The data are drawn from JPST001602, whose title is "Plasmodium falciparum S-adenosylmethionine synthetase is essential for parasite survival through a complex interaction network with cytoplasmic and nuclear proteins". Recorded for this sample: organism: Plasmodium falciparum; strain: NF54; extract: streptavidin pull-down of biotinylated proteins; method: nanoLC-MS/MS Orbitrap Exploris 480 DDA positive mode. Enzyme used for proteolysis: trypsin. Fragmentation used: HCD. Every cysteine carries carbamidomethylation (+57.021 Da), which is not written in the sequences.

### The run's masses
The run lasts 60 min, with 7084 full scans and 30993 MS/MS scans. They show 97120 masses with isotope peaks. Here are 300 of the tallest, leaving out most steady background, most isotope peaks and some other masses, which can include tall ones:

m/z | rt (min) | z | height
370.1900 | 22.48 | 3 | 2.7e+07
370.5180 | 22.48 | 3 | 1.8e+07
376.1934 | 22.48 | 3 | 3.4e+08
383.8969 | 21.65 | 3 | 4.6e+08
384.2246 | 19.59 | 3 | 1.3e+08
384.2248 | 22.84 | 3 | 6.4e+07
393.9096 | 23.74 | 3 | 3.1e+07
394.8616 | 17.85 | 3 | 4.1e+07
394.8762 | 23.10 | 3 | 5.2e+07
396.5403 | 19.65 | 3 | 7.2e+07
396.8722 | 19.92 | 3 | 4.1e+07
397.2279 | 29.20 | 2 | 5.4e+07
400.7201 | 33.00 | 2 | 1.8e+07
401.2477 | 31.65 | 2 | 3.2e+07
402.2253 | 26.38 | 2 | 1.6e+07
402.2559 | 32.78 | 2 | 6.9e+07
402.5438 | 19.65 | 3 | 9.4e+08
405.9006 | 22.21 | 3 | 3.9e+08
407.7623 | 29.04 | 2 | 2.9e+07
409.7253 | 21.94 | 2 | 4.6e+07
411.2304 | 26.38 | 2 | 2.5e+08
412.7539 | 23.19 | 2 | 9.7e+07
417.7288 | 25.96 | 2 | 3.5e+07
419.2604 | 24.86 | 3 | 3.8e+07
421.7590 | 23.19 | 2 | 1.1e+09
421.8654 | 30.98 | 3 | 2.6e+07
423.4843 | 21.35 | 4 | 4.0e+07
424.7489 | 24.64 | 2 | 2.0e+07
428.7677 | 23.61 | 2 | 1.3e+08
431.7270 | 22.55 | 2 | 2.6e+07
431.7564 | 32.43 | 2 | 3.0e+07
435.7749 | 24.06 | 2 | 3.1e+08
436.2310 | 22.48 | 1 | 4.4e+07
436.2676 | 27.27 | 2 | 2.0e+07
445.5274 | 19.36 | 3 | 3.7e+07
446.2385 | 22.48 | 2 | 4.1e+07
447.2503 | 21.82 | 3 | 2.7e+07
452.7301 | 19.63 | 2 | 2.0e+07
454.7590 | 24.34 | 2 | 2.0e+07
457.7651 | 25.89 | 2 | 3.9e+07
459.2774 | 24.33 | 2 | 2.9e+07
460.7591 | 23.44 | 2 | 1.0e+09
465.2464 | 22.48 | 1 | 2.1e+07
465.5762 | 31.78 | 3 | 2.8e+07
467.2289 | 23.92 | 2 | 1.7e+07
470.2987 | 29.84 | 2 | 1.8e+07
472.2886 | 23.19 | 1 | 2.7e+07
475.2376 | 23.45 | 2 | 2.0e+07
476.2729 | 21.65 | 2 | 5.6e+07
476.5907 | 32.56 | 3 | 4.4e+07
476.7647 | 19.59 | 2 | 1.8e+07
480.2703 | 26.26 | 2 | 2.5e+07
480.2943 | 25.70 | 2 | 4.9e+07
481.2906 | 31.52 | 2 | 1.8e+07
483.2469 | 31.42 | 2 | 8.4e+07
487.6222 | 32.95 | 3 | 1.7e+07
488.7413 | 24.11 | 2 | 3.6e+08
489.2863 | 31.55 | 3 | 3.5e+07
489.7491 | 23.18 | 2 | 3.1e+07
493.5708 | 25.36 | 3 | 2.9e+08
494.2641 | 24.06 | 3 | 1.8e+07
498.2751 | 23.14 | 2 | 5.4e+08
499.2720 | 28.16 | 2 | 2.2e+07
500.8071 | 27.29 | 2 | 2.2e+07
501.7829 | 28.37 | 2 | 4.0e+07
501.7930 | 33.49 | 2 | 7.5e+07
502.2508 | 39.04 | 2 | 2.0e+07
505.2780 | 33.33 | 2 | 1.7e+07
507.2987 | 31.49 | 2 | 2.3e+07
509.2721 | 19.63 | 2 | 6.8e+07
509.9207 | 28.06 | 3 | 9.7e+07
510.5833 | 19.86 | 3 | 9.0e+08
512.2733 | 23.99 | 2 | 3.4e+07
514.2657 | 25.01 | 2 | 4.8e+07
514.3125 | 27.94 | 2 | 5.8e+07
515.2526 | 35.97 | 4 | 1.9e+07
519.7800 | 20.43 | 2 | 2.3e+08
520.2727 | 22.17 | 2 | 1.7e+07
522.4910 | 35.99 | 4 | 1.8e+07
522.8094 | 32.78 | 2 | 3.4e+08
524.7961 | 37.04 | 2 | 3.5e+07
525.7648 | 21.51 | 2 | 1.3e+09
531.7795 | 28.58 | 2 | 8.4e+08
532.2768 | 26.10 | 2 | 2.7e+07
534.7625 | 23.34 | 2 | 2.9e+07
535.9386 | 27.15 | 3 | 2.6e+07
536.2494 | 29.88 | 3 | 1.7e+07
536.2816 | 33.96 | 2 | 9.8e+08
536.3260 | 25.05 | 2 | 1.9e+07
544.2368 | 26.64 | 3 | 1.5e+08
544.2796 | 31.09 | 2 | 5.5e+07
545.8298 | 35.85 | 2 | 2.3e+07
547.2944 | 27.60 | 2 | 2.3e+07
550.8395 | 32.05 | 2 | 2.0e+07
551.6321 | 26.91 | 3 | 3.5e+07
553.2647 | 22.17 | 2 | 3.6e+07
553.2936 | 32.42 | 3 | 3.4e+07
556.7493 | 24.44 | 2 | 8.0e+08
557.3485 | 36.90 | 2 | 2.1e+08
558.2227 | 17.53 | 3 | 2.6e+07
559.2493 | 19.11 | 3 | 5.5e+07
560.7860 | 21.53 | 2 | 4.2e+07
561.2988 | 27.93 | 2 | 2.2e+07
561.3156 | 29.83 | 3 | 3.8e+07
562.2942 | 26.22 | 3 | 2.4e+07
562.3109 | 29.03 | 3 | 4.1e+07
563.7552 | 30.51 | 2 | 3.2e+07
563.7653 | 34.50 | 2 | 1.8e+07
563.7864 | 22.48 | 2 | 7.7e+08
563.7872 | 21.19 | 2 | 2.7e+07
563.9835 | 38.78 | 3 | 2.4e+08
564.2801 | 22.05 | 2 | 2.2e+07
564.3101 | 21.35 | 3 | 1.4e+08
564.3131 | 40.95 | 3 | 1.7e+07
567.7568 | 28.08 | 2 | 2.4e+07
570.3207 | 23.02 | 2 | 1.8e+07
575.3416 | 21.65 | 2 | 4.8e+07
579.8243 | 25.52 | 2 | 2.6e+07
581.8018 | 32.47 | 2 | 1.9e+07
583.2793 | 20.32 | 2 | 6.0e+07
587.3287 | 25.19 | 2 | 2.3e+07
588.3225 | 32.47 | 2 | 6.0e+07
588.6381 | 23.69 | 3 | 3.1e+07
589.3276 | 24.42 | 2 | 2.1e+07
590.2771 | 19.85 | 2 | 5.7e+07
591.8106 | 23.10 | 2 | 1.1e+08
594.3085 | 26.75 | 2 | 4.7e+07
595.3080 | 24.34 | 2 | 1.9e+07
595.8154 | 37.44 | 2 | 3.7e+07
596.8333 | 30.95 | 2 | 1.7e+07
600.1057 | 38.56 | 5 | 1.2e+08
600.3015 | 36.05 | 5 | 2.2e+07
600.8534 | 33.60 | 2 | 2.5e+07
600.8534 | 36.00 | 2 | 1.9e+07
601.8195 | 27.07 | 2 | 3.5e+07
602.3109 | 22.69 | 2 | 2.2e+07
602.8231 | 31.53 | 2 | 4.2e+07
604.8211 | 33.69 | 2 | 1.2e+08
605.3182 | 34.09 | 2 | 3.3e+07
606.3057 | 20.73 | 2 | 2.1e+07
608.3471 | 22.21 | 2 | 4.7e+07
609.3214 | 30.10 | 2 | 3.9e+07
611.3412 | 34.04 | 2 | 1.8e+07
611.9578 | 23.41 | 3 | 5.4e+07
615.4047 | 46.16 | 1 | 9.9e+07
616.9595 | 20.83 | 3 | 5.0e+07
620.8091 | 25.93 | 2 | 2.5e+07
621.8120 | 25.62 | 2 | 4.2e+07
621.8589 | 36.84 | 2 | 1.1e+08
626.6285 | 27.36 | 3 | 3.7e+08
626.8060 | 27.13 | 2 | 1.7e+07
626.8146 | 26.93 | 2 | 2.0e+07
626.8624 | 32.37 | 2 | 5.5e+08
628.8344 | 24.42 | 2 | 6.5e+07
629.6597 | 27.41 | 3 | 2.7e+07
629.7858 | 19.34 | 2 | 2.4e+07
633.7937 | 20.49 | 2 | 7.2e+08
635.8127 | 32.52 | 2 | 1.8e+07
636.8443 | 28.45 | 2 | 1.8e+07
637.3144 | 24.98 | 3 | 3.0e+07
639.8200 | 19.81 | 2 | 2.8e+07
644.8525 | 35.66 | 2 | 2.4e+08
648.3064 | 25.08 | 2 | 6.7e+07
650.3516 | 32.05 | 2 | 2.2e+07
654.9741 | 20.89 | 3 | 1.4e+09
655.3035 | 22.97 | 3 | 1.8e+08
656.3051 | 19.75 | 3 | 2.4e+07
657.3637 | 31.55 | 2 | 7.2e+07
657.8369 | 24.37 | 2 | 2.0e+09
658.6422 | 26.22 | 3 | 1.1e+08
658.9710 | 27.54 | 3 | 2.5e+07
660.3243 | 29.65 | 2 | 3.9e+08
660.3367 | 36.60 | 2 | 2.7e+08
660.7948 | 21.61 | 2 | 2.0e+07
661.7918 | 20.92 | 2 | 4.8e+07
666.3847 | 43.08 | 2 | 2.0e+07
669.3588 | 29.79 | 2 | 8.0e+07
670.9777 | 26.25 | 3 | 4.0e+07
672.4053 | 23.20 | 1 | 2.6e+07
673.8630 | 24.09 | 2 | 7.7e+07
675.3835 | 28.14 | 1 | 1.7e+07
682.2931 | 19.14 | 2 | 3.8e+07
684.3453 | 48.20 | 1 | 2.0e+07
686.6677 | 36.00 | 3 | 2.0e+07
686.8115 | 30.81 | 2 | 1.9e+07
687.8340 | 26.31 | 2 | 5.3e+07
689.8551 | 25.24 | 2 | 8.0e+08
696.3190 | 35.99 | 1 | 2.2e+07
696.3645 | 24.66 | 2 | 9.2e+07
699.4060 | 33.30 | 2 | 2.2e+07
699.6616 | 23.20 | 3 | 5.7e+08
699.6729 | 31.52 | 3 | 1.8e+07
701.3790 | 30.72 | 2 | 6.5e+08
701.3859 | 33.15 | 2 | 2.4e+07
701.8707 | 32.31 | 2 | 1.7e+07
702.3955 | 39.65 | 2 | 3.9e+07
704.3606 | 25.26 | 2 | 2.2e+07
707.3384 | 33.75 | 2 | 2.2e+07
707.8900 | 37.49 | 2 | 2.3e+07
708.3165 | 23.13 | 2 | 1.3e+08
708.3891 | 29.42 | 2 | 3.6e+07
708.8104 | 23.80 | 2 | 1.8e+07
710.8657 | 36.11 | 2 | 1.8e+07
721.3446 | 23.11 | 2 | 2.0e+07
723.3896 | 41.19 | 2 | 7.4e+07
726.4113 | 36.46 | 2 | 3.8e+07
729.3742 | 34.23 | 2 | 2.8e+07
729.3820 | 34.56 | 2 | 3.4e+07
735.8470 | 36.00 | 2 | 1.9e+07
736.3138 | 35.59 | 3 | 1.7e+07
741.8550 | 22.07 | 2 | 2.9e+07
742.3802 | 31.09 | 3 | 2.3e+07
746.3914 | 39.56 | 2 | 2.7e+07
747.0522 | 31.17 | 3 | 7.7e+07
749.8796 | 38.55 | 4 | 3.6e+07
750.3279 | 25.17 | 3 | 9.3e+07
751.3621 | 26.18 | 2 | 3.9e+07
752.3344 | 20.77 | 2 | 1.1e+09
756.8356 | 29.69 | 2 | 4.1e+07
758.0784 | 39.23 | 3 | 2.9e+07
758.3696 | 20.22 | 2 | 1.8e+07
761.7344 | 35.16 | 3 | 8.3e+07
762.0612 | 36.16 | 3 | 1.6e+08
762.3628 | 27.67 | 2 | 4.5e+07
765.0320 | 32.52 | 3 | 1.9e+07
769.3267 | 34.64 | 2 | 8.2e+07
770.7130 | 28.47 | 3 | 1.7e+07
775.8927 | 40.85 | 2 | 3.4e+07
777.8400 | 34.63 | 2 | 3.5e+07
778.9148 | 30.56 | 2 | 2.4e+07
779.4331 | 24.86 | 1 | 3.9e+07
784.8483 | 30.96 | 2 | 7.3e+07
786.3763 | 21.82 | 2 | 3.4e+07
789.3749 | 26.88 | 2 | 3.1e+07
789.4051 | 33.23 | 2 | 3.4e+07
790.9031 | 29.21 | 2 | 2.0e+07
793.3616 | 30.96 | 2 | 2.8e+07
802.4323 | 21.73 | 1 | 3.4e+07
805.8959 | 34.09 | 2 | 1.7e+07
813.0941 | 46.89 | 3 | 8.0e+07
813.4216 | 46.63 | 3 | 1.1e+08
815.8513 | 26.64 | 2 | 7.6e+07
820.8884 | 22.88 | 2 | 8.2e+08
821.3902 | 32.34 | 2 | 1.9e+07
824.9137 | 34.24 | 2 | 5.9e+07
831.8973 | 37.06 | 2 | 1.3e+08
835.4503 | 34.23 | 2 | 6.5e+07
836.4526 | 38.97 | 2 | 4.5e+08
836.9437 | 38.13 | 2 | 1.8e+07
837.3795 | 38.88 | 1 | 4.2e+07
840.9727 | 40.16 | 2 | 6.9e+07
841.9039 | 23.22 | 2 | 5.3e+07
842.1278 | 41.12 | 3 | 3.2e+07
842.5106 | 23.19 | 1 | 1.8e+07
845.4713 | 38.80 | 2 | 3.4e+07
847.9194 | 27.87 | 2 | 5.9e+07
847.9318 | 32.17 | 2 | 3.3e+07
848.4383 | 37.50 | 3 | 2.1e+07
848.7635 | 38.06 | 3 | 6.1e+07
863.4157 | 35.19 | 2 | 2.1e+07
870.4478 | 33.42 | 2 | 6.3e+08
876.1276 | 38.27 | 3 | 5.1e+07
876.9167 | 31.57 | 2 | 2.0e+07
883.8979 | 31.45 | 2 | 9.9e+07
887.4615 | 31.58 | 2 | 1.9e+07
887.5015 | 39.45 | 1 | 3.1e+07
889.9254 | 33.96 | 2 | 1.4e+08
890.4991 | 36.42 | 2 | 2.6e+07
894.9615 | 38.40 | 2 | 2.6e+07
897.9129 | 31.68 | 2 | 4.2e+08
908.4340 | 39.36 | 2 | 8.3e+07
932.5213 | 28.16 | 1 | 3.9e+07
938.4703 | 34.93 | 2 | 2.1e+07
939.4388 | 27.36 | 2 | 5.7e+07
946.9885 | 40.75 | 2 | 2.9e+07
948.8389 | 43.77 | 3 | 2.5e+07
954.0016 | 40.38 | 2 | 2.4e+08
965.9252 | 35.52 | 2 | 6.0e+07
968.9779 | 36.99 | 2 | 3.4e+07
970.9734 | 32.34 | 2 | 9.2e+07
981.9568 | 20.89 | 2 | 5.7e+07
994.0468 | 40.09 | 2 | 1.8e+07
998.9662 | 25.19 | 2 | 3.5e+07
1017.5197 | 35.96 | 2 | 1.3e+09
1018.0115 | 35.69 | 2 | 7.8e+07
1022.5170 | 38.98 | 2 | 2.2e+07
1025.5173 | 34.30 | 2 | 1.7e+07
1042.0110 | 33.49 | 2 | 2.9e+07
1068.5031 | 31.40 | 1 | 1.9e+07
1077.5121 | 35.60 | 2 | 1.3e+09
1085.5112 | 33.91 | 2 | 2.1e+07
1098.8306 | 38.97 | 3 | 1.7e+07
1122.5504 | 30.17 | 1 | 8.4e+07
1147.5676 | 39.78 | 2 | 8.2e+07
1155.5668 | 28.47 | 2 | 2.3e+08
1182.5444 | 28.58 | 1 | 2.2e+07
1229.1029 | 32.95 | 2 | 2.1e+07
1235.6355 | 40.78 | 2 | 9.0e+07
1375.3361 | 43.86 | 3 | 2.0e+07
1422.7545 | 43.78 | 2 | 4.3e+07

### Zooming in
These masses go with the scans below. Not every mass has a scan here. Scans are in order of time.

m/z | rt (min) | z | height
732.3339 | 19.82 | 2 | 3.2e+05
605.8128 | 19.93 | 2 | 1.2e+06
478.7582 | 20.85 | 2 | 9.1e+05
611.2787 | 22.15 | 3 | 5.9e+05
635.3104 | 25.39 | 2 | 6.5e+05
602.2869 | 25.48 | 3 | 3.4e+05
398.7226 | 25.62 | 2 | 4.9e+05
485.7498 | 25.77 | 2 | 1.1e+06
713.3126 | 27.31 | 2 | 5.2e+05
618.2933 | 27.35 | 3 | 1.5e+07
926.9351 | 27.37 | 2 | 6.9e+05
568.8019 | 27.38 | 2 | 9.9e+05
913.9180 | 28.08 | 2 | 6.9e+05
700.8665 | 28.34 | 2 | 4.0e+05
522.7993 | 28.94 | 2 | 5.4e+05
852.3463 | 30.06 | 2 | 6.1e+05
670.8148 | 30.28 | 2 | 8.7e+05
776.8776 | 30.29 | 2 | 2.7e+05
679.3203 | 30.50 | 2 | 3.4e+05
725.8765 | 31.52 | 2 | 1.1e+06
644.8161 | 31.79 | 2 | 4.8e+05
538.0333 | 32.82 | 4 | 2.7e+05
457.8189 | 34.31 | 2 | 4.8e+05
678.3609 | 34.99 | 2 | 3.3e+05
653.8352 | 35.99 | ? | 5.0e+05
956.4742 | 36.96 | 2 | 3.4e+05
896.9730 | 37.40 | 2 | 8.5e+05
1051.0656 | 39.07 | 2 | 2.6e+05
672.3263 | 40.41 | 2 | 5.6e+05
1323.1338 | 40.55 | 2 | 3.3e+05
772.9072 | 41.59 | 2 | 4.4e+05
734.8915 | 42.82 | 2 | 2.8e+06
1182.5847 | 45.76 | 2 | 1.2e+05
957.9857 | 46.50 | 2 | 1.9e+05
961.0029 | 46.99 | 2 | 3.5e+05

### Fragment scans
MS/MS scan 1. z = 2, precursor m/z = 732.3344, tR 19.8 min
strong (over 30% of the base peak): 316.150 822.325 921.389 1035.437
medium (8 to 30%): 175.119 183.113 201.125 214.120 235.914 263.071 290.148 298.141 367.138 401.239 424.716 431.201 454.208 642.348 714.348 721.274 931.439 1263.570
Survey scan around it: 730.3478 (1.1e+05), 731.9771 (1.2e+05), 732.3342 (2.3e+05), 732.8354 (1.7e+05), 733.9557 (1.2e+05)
Ranked matches:
1) ISDINVTSNDDDR, near certain
Marked peaks:
y1 175.119
y2 290.148
y6 721.274
y7 822.325
y8 921.389
y9 1035.437
y11 1263.570
b2 201.125
b3 316.150
b6 642.348
b2-H2O 183.113
b3-H2O 298.141
int. NV 214.120

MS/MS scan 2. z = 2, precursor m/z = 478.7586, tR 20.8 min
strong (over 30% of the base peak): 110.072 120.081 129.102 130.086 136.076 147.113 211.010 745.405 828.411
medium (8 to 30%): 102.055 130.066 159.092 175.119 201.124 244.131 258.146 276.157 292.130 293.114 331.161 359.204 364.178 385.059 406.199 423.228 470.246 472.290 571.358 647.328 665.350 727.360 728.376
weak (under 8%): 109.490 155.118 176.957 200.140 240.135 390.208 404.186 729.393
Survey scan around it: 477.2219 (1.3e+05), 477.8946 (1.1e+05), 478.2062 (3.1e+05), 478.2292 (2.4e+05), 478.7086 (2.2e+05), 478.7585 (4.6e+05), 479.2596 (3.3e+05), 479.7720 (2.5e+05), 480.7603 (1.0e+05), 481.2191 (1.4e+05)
Ranked matches:
1) KYEIFEK, very likely
2) KYELFEK, long shot
Marked peaks for the leading candidate:
y1 147.113
y2 276.157
y3 423.228
y5 665.350
y6 828.411
y1-H2O 129.102
y1-NH3 130.086
y2-H2O 258.146
y3-NH3 406.199
y5-H2O 647.328
b3-NH3 404.186
p-NH3 2+ 470.246
imm(E) 102.055
imm(F) 120.081
imm(Y) 136.076

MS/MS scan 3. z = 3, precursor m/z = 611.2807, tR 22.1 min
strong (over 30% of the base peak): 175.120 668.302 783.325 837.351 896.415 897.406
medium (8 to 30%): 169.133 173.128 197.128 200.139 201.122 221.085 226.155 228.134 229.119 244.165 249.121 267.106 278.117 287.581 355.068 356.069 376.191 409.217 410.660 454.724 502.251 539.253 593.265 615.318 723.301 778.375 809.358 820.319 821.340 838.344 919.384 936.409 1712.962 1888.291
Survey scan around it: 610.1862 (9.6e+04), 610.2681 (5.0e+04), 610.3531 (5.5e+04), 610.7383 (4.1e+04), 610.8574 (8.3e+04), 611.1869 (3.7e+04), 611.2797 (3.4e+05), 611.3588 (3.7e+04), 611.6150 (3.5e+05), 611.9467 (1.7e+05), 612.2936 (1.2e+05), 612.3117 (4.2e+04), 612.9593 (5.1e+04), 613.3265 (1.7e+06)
Ranked matches:
1) NLEHDNNVLDEYNSR, near certain
Marked peaks:
y1 175.120
y3 376.191
y4 539.253
y5 668.302
y6 783.325
y7 896.415
b2 228.134
b6 723.301
b7 837.351
b8 936.409
b7-NH3 820.319
b7-NH3 2+ 410.660
b8-NH3 919.384
a2 200.139
a7 809.358
int. LD-CO 201.122
int. LD 229.119
int. EH 267.106

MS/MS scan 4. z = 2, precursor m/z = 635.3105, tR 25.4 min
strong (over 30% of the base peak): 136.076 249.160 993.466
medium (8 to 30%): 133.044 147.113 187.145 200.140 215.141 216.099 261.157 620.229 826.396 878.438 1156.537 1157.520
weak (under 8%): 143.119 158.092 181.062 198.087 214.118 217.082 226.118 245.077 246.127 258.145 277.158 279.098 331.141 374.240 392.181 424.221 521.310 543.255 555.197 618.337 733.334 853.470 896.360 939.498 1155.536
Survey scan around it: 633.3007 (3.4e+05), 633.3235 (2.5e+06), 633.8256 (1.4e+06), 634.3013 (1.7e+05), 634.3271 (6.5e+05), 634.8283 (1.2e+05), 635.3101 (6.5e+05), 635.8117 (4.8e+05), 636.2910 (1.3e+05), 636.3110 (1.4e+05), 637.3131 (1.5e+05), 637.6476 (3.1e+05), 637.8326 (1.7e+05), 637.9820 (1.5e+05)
Ranked matches:
1) LYDENNFLNK, near certain
Marked peaks:
y1 147.113
y2 261.157
y3 374.240
y4 521.310
y7 878.438
y8 993.466
y9 1156.537
b2 277.158
b3 392.181
a2 249.160
int. DE-CO 217.082
int. DE 245.077
int. YD 279.098
imm(Y) 136.076

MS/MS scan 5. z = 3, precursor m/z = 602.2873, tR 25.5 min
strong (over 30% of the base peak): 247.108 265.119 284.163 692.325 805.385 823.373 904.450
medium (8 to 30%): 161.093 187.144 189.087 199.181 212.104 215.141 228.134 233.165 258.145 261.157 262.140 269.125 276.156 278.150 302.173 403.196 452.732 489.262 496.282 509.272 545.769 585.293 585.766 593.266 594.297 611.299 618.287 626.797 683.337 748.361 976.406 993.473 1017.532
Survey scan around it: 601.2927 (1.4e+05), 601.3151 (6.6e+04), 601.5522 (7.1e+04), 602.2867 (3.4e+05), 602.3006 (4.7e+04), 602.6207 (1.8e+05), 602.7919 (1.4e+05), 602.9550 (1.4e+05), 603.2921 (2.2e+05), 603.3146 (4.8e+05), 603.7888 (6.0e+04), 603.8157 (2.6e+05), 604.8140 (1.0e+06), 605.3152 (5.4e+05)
Ranked matches:
1) EYFLNNEDKYNLDK, very likely
Marked peaks:
y2 262.140
y4 489.262
y10 2+ 626.797
y11 2+ 683.337
y10-NH3 2+ 618.287
y12-NH3 2+ 748.361
a2 265.119

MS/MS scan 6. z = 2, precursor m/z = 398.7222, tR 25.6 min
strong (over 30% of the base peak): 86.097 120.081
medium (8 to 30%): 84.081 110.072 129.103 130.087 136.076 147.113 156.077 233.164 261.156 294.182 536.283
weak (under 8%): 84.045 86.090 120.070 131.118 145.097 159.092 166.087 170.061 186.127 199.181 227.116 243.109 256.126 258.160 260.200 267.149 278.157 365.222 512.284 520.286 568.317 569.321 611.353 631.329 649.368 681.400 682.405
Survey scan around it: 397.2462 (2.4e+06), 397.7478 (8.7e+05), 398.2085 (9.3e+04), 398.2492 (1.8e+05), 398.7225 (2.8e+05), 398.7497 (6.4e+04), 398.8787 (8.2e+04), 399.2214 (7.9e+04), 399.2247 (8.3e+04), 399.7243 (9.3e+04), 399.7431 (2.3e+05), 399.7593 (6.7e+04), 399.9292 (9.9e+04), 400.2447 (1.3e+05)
Ranked matches:
1) FLGNAFK, very likely
Marked peaks:
y1 147.113
y2 294.182
y3 365.222
y5 536.283
y6 649.368
b2 261.156
y1-H2O 129.103
y1-NH3 130.087
a2 233.164
int. GNA 243.109
imm(K-NH3) 84.081
imm(L/I) 86.097
imm(F) 120.081

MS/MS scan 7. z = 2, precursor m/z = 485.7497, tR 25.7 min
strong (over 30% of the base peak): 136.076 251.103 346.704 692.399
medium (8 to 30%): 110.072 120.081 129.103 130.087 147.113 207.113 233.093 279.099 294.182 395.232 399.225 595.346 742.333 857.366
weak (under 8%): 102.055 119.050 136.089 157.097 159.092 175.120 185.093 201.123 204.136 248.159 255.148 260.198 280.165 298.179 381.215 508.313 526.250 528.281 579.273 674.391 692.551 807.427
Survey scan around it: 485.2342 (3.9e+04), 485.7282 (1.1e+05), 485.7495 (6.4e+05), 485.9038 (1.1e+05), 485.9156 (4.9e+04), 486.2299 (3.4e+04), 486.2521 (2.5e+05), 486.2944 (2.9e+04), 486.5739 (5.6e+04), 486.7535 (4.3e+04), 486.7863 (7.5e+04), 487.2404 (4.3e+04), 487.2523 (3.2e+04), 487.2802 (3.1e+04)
Ranked matches:
1) YDPSLTFK, near certain
Marked peaks:
y1 147.113
y2 294.182
y3 395.232
y4 508.313
y5 595.346
y5 2+ 298.179
y6 692.399
y6 2+ 346.704
y7 807.427
b2 279.099
y1-H2O 129.103
y1-NH3 130.087
y6-H2O 674.391
a2 251.103
int. PS-CO 157.097
int. PS 185.093
int. SL 201.123
int. PSLT 399.225
imm(F) 120.081
imm(Y) 136.076

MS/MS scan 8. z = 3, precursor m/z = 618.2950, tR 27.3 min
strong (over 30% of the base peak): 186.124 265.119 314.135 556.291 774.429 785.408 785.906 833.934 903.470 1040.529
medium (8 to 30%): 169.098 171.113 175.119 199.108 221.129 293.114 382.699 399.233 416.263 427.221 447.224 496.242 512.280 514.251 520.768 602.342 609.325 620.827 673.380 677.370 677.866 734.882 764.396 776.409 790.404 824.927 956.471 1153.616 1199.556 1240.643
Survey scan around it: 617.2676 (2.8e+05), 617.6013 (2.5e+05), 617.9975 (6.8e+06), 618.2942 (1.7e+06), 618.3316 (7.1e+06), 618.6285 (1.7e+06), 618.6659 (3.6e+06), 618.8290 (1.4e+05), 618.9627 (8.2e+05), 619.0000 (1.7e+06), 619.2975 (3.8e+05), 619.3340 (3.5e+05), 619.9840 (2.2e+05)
Ranked matches:
1) YELTFNEDSEIHEVK, very likely
Marked peaks:
y4 512.280
y8 956.471
y10 1199.556
b2 293.114
a2 265.119
Another precursor seems to contribute: GKPTDLSIHETAWGLAR, charge 3, m/z 618.00; its peaks: y1 175.119, b2 186.124, y4 416.263, y5 602.342, y6 673.380, y7 774.429, y8 903.470, y9 1040.529, y10 1153.616, y11 1240.643

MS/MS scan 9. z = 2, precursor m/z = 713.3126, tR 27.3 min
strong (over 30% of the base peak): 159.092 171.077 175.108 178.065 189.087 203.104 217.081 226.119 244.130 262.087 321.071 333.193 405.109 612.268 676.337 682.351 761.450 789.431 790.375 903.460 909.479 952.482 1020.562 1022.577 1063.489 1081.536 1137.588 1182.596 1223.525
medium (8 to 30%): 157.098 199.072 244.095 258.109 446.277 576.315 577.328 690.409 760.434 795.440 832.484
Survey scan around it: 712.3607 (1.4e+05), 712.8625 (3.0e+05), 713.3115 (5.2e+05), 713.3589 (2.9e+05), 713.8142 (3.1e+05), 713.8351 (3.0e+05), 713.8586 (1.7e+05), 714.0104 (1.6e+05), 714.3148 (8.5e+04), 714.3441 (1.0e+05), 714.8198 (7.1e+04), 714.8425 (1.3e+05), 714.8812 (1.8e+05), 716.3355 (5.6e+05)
Ranked matches:
1) TTCCINDDLWK, near certain
Marked peaks:
y2 333.193
y3 446.277
y5 676.337
y6 790.375
y7 903.460
y8 1063.489
y9 1223.525
y9 2+ 612.268
b2 203.104
a2 175.108
imm(W) 159.092

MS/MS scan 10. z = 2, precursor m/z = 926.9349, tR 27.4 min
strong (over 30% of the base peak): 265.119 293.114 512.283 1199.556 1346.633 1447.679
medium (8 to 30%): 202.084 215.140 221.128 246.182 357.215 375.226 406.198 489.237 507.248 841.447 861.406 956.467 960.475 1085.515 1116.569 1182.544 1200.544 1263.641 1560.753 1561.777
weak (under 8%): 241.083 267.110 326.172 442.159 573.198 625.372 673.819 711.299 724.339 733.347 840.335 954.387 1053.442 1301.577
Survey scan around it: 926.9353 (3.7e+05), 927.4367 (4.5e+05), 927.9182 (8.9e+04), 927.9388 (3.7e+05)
Same neutral mass as scan 8, at another charge and at about the same time. Shared peaks include scan 8's b2, y4, y8 and y10.
Ranked matches:
1) YELTFNEDSEIHEVK, near certain
Marked peaks:
y2 246.182
y3 375.226
y4 512.283
y5 625.372
y7 841.447
y8 956.467
y9 1085.515
y10 1199.556
y11 1346.633
y11 2+ 673.819
y12 1447.679
y12 2+ 724.339
y13 1560.753
b2 293.114
b3 406.198
b4 507.248
y3-H2O 357.215
y10-NH3 1182.544
b4-H2O 489.237
a2 265.119
int. LT 215.140
int. HE 267.110

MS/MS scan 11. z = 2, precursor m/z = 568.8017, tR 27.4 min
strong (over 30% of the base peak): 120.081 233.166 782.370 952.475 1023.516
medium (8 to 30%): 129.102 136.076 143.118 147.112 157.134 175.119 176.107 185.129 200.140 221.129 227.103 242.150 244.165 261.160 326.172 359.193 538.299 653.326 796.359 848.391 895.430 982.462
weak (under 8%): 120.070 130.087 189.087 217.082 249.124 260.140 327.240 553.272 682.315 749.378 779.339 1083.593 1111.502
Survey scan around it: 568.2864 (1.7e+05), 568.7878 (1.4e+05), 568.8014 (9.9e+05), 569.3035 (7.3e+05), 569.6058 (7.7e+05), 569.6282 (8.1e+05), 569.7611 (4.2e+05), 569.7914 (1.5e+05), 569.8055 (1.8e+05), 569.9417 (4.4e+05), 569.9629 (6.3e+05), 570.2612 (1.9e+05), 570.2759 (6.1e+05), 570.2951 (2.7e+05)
Ranked matches:
1) IAGIEDSLYR, near certain
Marked peaks:
y1 175.119
y4 538.299
y5 653.326
y6 782.370
y8 952.475
y9 1023.516
b2 185.129
b3 242.150
a2 157.134
imm(Y) 136.076

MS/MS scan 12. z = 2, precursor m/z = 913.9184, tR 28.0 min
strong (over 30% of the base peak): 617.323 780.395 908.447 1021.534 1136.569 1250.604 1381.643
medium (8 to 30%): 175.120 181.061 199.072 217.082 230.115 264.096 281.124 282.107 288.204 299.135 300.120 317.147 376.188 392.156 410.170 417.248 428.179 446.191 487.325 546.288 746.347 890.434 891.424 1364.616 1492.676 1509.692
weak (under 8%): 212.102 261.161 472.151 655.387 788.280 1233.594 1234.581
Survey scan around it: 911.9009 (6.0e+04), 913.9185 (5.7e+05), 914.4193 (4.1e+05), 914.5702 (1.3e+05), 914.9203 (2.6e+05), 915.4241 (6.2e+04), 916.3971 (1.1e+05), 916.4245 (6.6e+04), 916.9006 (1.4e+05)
Ranked matches:
1) ESTQMNDIQYAEELR, near certain
Marked peaks:
y1 175.120
y2 288.204
y3 417.248
y4 546.288
y5 617.323
y6 780.395
y7 908.447
y8 1021.534
y9 1136.569
y10 1250.604
y11 1381.643
y12 1509.692
b2 217.082
b4 446.191
y7-H2O 890.434
y7-NH3 891.424
y10-NH3 1233.594
y11-NH3 1364.616
y12-NH3 1492.676
y12-H2O 2+ 746.347
b2-H2O 199.072
b3-H2O 300.120
b4-H2O 428.179
b7-H2O 788.280
int. TQ-H2O 212.102
int. TQ 230.115
int. STQ-H2O 299.135
int. STQ 317.147

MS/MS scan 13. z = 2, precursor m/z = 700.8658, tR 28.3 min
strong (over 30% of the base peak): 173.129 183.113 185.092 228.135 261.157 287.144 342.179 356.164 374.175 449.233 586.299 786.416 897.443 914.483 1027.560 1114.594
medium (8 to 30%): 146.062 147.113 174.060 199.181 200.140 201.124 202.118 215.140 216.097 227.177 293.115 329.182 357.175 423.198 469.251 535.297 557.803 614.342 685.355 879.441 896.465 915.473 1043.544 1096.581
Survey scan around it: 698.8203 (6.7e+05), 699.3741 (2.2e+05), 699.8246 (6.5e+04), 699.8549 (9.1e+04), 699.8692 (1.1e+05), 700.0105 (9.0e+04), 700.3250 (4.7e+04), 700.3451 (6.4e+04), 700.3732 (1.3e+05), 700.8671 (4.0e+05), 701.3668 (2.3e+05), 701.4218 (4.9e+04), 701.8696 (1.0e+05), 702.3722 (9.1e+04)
Ranked matches:
1) (ac)-MISIQTVHSTNK, near certain
Marked peaks:
y1 147.113
y2 261.157
y4 449.233
y5 586.299
y7 786.416
y8 914.483
y9 1027.560
y10 1114.594
y10 2+ 557.803
y11 2+ 614.342
b1 174.060
b2 287.144
b3 374.175
y8-H2O 896.465
y8-NH3 897.443
y10-H2O 1096.581
b3-H2O 356.164
b4-H2O 469.251
a1 146.062
int. IS-CO 173.129
int. IS-H2O 183.113
int. IS 201.124
int. TN 216.097
int. SIQ 329.182

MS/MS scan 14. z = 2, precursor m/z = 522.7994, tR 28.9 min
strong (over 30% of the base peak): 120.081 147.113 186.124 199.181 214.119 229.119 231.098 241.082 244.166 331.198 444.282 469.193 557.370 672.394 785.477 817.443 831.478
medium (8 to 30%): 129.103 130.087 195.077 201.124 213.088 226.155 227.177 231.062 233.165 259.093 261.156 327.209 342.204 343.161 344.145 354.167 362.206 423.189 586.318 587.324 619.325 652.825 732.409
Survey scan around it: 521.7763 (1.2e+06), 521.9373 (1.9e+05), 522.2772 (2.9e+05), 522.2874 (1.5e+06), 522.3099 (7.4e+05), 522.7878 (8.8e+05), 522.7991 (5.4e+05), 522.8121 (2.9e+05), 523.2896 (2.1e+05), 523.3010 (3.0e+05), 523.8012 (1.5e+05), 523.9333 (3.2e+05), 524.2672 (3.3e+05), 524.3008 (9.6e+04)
Ranked matches:
1) NVVINMLNK, near certain
Marked peaks:
y1 147.113
y2 261.156
y5 619.325
y6 732.409
y7 831.478
b2 214.119
y1-H2O 129.103
y1-NH3 130.087
a2 186.124
Another precursor seems to contribute: EELDILSPK, charge 2, m/z 522.29; its peaks: y2 244.166, b2 259.093, y3 331.198, y4 444.282, y5 557.370, y6 672.394, y7 785.477

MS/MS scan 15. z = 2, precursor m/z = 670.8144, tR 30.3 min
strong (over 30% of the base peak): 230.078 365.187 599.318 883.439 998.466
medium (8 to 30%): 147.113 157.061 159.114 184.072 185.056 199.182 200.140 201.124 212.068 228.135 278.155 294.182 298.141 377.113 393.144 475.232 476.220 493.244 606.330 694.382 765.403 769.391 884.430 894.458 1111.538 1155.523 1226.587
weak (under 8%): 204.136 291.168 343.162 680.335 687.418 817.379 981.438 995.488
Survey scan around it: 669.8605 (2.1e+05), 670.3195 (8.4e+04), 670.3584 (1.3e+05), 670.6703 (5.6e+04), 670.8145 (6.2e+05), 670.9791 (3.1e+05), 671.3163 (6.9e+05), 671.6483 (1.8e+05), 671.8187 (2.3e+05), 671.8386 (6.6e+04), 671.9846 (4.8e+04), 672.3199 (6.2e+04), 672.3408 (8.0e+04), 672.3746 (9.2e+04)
Ranked matches:
1) NN(deam)LDNYIQSMK, toss-up
2) N(deam)NLDNYIQSMK, toss-up
Marked peaks for the leading candidate:
y1 147.113
y2 278.155
y3 365.187
y4 493.244
y5 606.330
y6 769.391
y7 883.439
y8 998.466
y9 1111.538
y10 1226.587
b2 230.078
b3 343.162
y4-H2O 475.232
y4-NH3 476.220
y8-NH3 981.438
b2-H2O 212.068
int. DNY 393.144

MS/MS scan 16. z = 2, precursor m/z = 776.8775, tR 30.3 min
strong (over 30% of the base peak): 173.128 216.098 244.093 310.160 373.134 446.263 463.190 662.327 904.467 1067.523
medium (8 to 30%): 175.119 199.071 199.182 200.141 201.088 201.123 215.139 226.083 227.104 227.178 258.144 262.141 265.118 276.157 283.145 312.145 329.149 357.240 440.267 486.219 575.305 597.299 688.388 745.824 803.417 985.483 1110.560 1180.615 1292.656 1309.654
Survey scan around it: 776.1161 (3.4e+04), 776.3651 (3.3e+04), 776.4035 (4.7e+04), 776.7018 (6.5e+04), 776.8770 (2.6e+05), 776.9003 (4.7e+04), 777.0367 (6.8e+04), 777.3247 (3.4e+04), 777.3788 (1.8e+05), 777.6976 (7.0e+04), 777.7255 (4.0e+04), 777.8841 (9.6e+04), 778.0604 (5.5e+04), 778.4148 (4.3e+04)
Ranked matches:
1) NEELYTDLEGIEK, near certain
Marked peaks:
y2 276.157
y4 446.263
y5 575.305
y6 688.388
y7 803.417
y8 904.467
y9 1067.523
y10 1180.615
y11 1309.654
b2 244.093
b3 373.134
b4 486.219
y2-H2O 258.144
b2-H2O 226.083
a2 216.098
int. YT 265.118

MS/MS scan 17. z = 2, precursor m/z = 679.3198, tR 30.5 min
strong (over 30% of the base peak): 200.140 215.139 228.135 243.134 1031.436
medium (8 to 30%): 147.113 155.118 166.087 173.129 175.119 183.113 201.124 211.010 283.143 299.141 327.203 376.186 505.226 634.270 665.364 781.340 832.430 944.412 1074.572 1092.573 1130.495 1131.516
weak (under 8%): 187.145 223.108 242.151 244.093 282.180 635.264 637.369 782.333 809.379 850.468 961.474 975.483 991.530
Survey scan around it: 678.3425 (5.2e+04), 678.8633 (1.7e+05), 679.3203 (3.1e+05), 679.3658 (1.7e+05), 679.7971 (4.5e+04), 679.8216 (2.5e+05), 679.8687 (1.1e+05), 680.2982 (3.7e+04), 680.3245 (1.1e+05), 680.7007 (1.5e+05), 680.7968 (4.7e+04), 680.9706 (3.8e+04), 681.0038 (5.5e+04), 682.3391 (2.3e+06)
Ranked matches:
1) NLVSYFEENDK, near certain
Marked peaks:
y1 147.113
y3 376.186
y4 505.226
y5 634.270
y6 781.340
y8 1031.436
y9 1130.495
b2 228.135
b3 327.203
a2 200.140
int. EN 244.093

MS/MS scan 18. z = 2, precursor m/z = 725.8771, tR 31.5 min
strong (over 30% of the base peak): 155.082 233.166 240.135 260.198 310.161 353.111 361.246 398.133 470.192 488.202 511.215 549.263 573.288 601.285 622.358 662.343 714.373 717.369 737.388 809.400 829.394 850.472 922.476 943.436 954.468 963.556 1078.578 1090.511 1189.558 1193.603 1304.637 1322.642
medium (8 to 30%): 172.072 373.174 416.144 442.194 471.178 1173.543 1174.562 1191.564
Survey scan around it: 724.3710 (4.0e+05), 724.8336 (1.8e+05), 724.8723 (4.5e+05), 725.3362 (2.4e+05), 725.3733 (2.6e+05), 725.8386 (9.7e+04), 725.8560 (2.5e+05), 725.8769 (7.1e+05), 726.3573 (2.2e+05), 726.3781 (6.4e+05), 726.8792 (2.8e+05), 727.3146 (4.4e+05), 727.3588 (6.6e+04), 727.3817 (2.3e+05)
Ranked matches:
1) KEDDIIDNFTLK, near certain
Marked peaks:
y2 260.198
y3 361.246
y5 622.358
y6 737.388
y7 850.472
y8 963.556
y9 1078.578
y10 1193.603
y11 1322.642
b3 373.174
b4 488.202
b5 601.285
b6 714.373
b7 829.394
b8 943.436
b9 1090.511
b10 1191.564
b11 1304.637
b2-H2O 240.135
b4-H2O 470.192
b4-NH3 471.178
b10-H2O 1173.543
a5 573.288
p-NH3 2+ 717.369

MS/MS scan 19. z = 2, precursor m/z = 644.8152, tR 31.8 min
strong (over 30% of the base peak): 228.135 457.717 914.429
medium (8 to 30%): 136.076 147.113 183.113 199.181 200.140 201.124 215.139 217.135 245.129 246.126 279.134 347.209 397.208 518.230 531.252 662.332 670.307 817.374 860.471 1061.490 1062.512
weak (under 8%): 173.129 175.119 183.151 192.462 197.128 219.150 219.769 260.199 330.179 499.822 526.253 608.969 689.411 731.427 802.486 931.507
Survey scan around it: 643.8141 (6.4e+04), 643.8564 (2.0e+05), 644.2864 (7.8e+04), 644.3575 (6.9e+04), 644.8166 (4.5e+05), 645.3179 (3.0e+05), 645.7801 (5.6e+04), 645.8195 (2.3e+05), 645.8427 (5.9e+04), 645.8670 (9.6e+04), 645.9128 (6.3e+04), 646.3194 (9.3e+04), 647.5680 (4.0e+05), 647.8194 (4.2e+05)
Ranked matches:
1) AGVFPFGSESYK, near certain
Marked peaks:
y1 147.113
y3 397.208
y4 526.253
y6 670.307
y7 817.374
y8 914.429
y8 2+ 457.717
y9 1061.490
y9 2+ 531.252
b3 228.135
a3 200.140
int. FP-CO 217.135
int. FP 245.129
imm(Y) 136.076

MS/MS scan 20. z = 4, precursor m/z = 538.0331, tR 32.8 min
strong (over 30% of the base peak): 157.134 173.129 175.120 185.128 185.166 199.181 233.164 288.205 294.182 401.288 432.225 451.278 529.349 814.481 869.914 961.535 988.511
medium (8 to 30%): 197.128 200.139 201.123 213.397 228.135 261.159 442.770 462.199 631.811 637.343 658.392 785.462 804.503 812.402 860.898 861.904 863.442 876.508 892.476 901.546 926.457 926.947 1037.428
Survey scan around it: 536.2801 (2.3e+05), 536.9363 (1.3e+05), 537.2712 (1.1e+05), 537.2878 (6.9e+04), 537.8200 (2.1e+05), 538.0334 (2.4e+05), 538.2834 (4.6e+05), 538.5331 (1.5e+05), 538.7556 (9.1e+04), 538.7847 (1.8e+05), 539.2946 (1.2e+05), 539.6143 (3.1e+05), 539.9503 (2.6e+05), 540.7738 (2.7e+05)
Ranked matches:
1) IAIIDFDVHHGN(deam)GTEQIIR, very likely
Marked peaks:
y1 175.120
y2 288.205
y3 401.288
y4 529.349
y5 658.392
y9 988.511
y14 2+ 812.402
y15 2+ 869.914
y16 2+ 926.457
b2 185.128
a2 157.134

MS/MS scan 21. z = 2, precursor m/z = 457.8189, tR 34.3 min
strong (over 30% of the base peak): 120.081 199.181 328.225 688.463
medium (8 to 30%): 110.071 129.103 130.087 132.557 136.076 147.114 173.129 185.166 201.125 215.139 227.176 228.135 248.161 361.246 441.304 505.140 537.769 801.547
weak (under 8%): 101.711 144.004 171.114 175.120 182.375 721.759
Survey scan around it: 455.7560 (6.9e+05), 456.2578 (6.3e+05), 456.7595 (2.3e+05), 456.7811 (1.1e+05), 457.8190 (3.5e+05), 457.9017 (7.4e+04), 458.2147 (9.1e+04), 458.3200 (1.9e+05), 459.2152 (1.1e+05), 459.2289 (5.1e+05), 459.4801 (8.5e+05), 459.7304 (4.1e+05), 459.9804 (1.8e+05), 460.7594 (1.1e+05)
Ranked matches:
1) IITLLITK, near certain
Marked peaks:
y1 147.114
y2 248.161
y3 361.246
y6 688.463
y7 801.547
b2 227.176
b3 328.225
b4 441.304
y1-H2O 129.103
y1-NH3 130.087
a2 199.181
int. IT 215.139

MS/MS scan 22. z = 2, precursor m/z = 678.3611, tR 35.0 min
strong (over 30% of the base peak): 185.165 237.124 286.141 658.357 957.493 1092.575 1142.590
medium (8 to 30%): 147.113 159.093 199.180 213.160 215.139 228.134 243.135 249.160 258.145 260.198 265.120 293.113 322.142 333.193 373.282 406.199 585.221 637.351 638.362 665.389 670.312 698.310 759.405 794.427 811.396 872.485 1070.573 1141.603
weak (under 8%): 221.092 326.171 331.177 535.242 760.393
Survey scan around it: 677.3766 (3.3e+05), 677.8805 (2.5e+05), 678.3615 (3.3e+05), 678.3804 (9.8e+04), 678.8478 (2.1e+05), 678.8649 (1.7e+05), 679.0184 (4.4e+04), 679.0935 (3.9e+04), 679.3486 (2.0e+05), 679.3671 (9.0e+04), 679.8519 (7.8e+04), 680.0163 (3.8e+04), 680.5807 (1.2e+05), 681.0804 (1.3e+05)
Ranked matches:
1) DGIIYEYELIK, near certain
Marked peaks:
y1 147.113
y2 260.198
y3 373.282
y5 665.389
y5 2+ 333.193
y6 794.427
y7 957.493
y8 1070.573
b3 286.141
a3 258.145
int. IYE 406.199
int. EYEL 535.242
int. YEYE 585.221

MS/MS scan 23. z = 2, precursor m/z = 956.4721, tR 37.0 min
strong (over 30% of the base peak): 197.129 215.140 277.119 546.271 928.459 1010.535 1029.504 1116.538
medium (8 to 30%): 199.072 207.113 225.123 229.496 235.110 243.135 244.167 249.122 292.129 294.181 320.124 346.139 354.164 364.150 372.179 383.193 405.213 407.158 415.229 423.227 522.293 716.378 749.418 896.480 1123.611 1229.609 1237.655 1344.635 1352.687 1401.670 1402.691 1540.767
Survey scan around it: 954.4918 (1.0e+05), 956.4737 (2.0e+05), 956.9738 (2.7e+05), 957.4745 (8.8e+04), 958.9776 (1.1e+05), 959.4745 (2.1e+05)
Ranked matches:
1) EIESTN(deam)NLNFNIVEFK, very likely
2) EIESTNN(deam)LNFNIVEFK, long shot
Marked peaks for the leading candidate:
y2 294.181
y3 423.227
y4 522.293
y6 749.418
y7 896.480
y8 1010.535
y9 1123.611
y10 1237.655
y11 1352.687
y13 1540.767
b2 243.135
b3 372.179
y3-H2O 405.213
b2-H2O 225.123
b3-H2O 354.164
a2 215.140

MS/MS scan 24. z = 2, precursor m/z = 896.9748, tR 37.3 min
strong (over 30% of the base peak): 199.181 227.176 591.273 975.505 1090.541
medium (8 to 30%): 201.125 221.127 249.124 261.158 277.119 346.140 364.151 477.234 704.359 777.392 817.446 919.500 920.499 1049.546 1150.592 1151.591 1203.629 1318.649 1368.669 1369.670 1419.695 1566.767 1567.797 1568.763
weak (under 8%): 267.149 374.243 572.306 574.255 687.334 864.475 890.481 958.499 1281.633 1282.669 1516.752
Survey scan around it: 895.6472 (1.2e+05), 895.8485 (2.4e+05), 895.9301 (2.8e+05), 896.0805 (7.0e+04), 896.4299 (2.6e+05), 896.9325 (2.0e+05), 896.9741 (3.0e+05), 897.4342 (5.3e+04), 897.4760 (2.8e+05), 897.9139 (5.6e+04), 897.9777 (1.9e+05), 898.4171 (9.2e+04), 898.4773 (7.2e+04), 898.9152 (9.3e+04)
Ranked matches:
1) IIFTDLDGTLLNSENK, near certain
Marked peaks:
y2 261.158
y4 477.234
y5 591.273
y6 704.359
y7 817.446
y9 975.505
y10 1090.541
y11 1203.629
y12 1318.649
y13 1419.695
y14 1566.767
b2 227.176
b3 374.243
y5-NH3 574.255
y6-NH3 687.334
b5-H2O 572.306
b9-H2O 958.499
a2 199.181
int. FT-CO 221.127
int. FT 249.124
int. FTD-H2O 346.140
int. FTD 364.151

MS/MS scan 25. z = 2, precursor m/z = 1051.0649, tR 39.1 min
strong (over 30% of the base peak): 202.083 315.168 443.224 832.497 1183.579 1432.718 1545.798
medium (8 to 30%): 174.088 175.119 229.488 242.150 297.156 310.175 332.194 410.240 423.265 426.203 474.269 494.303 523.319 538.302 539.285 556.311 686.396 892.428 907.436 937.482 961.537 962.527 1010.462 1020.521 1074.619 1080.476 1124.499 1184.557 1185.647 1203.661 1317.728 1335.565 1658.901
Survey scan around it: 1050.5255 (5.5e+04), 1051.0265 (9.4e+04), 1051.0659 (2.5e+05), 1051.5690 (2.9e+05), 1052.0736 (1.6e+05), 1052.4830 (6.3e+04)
Ranked matches:
1) NSLQIIDNELEPAGLAIYK, near certain
Marked peaks:
y2 310.175
y3 423.265
y4 494.303
y8 832.497
y9 961.537
y10 1074.619
y11 1203.661
y12 1317.728
y13 1432.718
y14 1545.798
y15 1658.901
b2 202.083
b3 315.168
b4 443.224
b5 556.311
y11-H2O 1185.647
b3-H2O 297.156
b4-NH3 426.203
b5-H2O 538.302
b5-NH3 539.285
b9-NH3 1010.462
a2 174.088
int. LQ 242.150
int. PAGLA 410.240

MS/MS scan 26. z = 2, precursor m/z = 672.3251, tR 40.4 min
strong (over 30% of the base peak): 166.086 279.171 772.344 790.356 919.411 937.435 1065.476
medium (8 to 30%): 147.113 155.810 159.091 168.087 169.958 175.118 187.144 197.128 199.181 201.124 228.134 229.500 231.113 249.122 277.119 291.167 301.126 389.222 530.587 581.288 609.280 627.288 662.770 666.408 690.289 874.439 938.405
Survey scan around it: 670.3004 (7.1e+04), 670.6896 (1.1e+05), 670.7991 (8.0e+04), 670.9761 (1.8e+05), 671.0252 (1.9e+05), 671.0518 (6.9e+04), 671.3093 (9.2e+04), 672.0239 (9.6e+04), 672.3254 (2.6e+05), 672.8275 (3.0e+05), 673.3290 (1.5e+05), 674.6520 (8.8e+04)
Ranked matches:
1) EFVNHYFQLF, near certain
Marked peaks:
y1 166.086
y2 279.171
b2 277.119
b5 627.288
b6 790.356
b7 937.435
b8 1065.476
y3-H2O 389.222
b5-H2O 609.280
b6-H2O 772.344
b7-H2O 919.411
a2 249.122

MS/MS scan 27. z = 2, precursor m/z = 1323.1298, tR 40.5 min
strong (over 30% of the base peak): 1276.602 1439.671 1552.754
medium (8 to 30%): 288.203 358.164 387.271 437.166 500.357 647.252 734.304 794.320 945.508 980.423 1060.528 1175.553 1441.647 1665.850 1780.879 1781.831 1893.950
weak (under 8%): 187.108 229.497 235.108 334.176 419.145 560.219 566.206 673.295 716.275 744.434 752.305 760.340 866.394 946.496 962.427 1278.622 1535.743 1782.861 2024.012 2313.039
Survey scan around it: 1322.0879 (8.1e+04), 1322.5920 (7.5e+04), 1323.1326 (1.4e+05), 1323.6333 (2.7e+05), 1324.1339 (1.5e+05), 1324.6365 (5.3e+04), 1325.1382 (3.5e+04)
Ranked matches:
1) SVFSSDELDIIYTDDNSEDLVLR, near certain
Marked peaks:
y2 288.203
y3 387.271
y4 500.357
y6 744.434
y8 945.508
y9 1060.528
y10 1175.553
y11 1276.602
y12 1439.671
y13 1552.754
y14 1665.850
y15 1780.879
y16 1893.950
b2 187.108
b3 334.176
b7 752.305
b9 980.423
y13-NH3 1535.743
b7-H2O 734.304
int. FS 235.108
int. DEL 358.164
int. SSDE 419.145
int. FSSD 437.166

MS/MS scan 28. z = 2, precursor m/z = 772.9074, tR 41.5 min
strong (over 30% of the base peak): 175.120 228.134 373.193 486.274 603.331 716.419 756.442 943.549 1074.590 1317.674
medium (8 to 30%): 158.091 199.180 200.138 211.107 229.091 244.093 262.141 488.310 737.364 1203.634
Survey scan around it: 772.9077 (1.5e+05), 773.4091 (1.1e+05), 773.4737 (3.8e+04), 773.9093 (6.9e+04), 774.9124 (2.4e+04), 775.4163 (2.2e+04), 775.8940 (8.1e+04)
Ranked matches:
1) INNEMNILDILDK, near certain
Marked peaks:
y2 262.141
y4 488.310
y5 603.331
y6 716.419
y8 943.549
y9 1074.590
y10 1203.634
y11 1317.674
b2 228.134
b2-NH3 211.107
a2 200.138
int. NE 244.093

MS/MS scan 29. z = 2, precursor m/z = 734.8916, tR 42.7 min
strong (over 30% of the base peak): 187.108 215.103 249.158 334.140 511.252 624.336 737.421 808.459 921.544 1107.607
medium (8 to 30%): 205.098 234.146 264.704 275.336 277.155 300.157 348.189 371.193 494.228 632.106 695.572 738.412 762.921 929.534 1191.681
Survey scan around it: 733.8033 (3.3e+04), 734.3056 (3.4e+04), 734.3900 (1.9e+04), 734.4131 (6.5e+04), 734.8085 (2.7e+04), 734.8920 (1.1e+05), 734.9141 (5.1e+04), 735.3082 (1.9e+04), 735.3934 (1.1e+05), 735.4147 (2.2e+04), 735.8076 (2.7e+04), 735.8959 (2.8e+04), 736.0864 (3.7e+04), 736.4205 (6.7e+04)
Ranked matches:
1) DVFGELALLYNSK, near certain
Marked peaks:
y2 234.146
y3 348.189
y4 511.252
y5 624.336
y6 737.421
y7 808.459
y8 921.544
y10 1107.607
b2 215.103
y4-NH3 494.228
a2 187.108
int. FG 205.098
int. LY-CO 249.158
int. LY 277.155
int. GEL 300.157
int. FGE 334.140
int. GELA 371.193

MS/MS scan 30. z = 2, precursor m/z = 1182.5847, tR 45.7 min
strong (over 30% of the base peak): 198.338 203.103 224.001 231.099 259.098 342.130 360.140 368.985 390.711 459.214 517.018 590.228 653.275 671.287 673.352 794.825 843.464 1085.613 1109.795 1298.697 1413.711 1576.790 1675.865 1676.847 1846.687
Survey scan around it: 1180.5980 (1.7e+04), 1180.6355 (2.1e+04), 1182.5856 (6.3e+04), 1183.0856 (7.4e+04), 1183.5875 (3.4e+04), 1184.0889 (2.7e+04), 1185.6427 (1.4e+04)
Ranked matches:
1) TEEETVVYDNVLEGLYSLYK, very likely
Marked peaks:
y5 673.352
y7 843.464
y11 1298.697
y12 1413.711
y13 1576.790
y14 1675.865
b2 231.099
b3 360.140
b5 590.228
b3-H2O 342.130
b6-H2O 671.287
a2 203.103

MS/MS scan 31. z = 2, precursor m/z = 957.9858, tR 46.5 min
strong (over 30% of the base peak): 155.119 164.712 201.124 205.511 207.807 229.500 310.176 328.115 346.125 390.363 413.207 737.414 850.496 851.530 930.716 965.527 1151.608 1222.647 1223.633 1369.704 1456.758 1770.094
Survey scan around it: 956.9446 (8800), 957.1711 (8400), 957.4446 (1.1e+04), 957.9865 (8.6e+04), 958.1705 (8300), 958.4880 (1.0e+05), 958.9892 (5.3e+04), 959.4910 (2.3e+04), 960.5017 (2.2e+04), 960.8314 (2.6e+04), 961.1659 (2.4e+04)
Ranked matches:
1) EESISFAWDLLTNVYK, near certain
Marked peaks:
y2 310.176
y6 737.414
y7 850.496
y8 965.527
y9 1151.608
y10 1222.647
y11 1369.704
y12 1456.758
b3 346.125
b3-H2O 328.115
int. SI 201.124

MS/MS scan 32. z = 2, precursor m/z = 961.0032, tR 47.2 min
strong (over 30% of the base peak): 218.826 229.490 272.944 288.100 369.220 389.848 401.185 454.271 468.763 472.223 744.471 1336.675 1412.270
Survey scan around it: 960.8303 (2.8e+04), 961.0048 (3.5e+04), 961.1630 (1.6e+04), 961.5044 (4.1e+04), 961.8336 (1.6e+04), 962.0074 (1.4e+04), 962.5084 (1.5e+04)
Ranked matches:
1) (ac)-MNIAIDEYGQPFVILR, very likely
Marked peaks:
y6 744.471
y11 1336.675
b2 288.100
b3 401.185
b4 472.223

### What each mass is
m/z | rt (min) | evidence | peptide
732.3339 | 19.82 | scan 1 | ISDINVTSNDDDR
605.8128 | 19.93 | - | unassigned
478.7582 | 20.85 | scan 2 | KYEIFEK
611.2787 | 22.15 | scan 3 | NLEHDNNVLDEYNSR
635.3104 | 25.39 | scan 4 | LYDENNFLNK
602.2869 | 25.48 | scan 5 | EYFLNNEDKYNLDK
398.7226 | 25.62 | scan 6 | FLGNAFK
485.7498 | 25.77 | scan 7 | YDPSLTFK
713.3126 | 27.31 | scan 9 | TTCCINDDLWK
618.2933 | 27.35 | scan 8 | YELTFNEDSEIHEVK
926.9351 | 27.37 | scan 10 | YELTFNEDSEIHEVK
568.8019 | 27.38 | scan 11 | IAGIEDSLYR
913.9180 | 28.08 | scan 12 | ESTQMNDIQYAEELR
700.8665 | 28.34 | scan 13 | (ac)-MISIQTVHSTNK
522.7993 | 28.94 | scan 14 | NVVINMLNK
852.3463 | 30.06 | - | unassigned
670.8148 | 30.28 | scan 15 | NN(deam)LDNYIQSMK (site uncertain)
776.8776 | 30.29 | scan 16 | NEELYTDLEGIEK
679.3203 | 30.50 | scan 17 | NLVSYFEENDK
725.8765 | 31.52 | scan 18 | KEDDIIDNFTLK
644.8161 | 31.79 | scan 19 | AGVFPFGSESYK
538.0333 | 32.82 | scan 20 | IAIIDFDVHHGN(deam)GTEQIIR
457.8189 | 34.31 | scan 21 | IITLLITK
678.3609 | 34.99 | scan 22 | DGIIYEYELIK
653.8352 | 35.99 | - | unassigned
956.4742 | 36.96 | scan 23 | EIESTN(deam)NLNFNIVEFK (site uncertain)
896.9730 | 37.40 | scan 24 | IIFTDLDGTLLNSENK
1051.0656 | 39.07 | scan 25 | NSLQIIDNELEPAGLAIYK
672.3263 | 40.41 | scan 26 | EFVNHYFQLF
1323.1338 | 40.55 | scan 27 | SVFSSDELDIIYTDDNSEDLVLR
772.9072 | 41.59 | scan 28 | INNEMNILDILDK
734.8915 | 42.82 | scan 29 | DVFGELALLYNSK
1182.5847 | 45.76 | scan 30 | TEEETVVYDNVLEGLYSLYK
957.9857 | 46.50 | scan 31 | EESISFAWDLLTNVYK
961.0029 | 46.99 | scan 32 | (ac)-MNIAIDEYGQPFVILR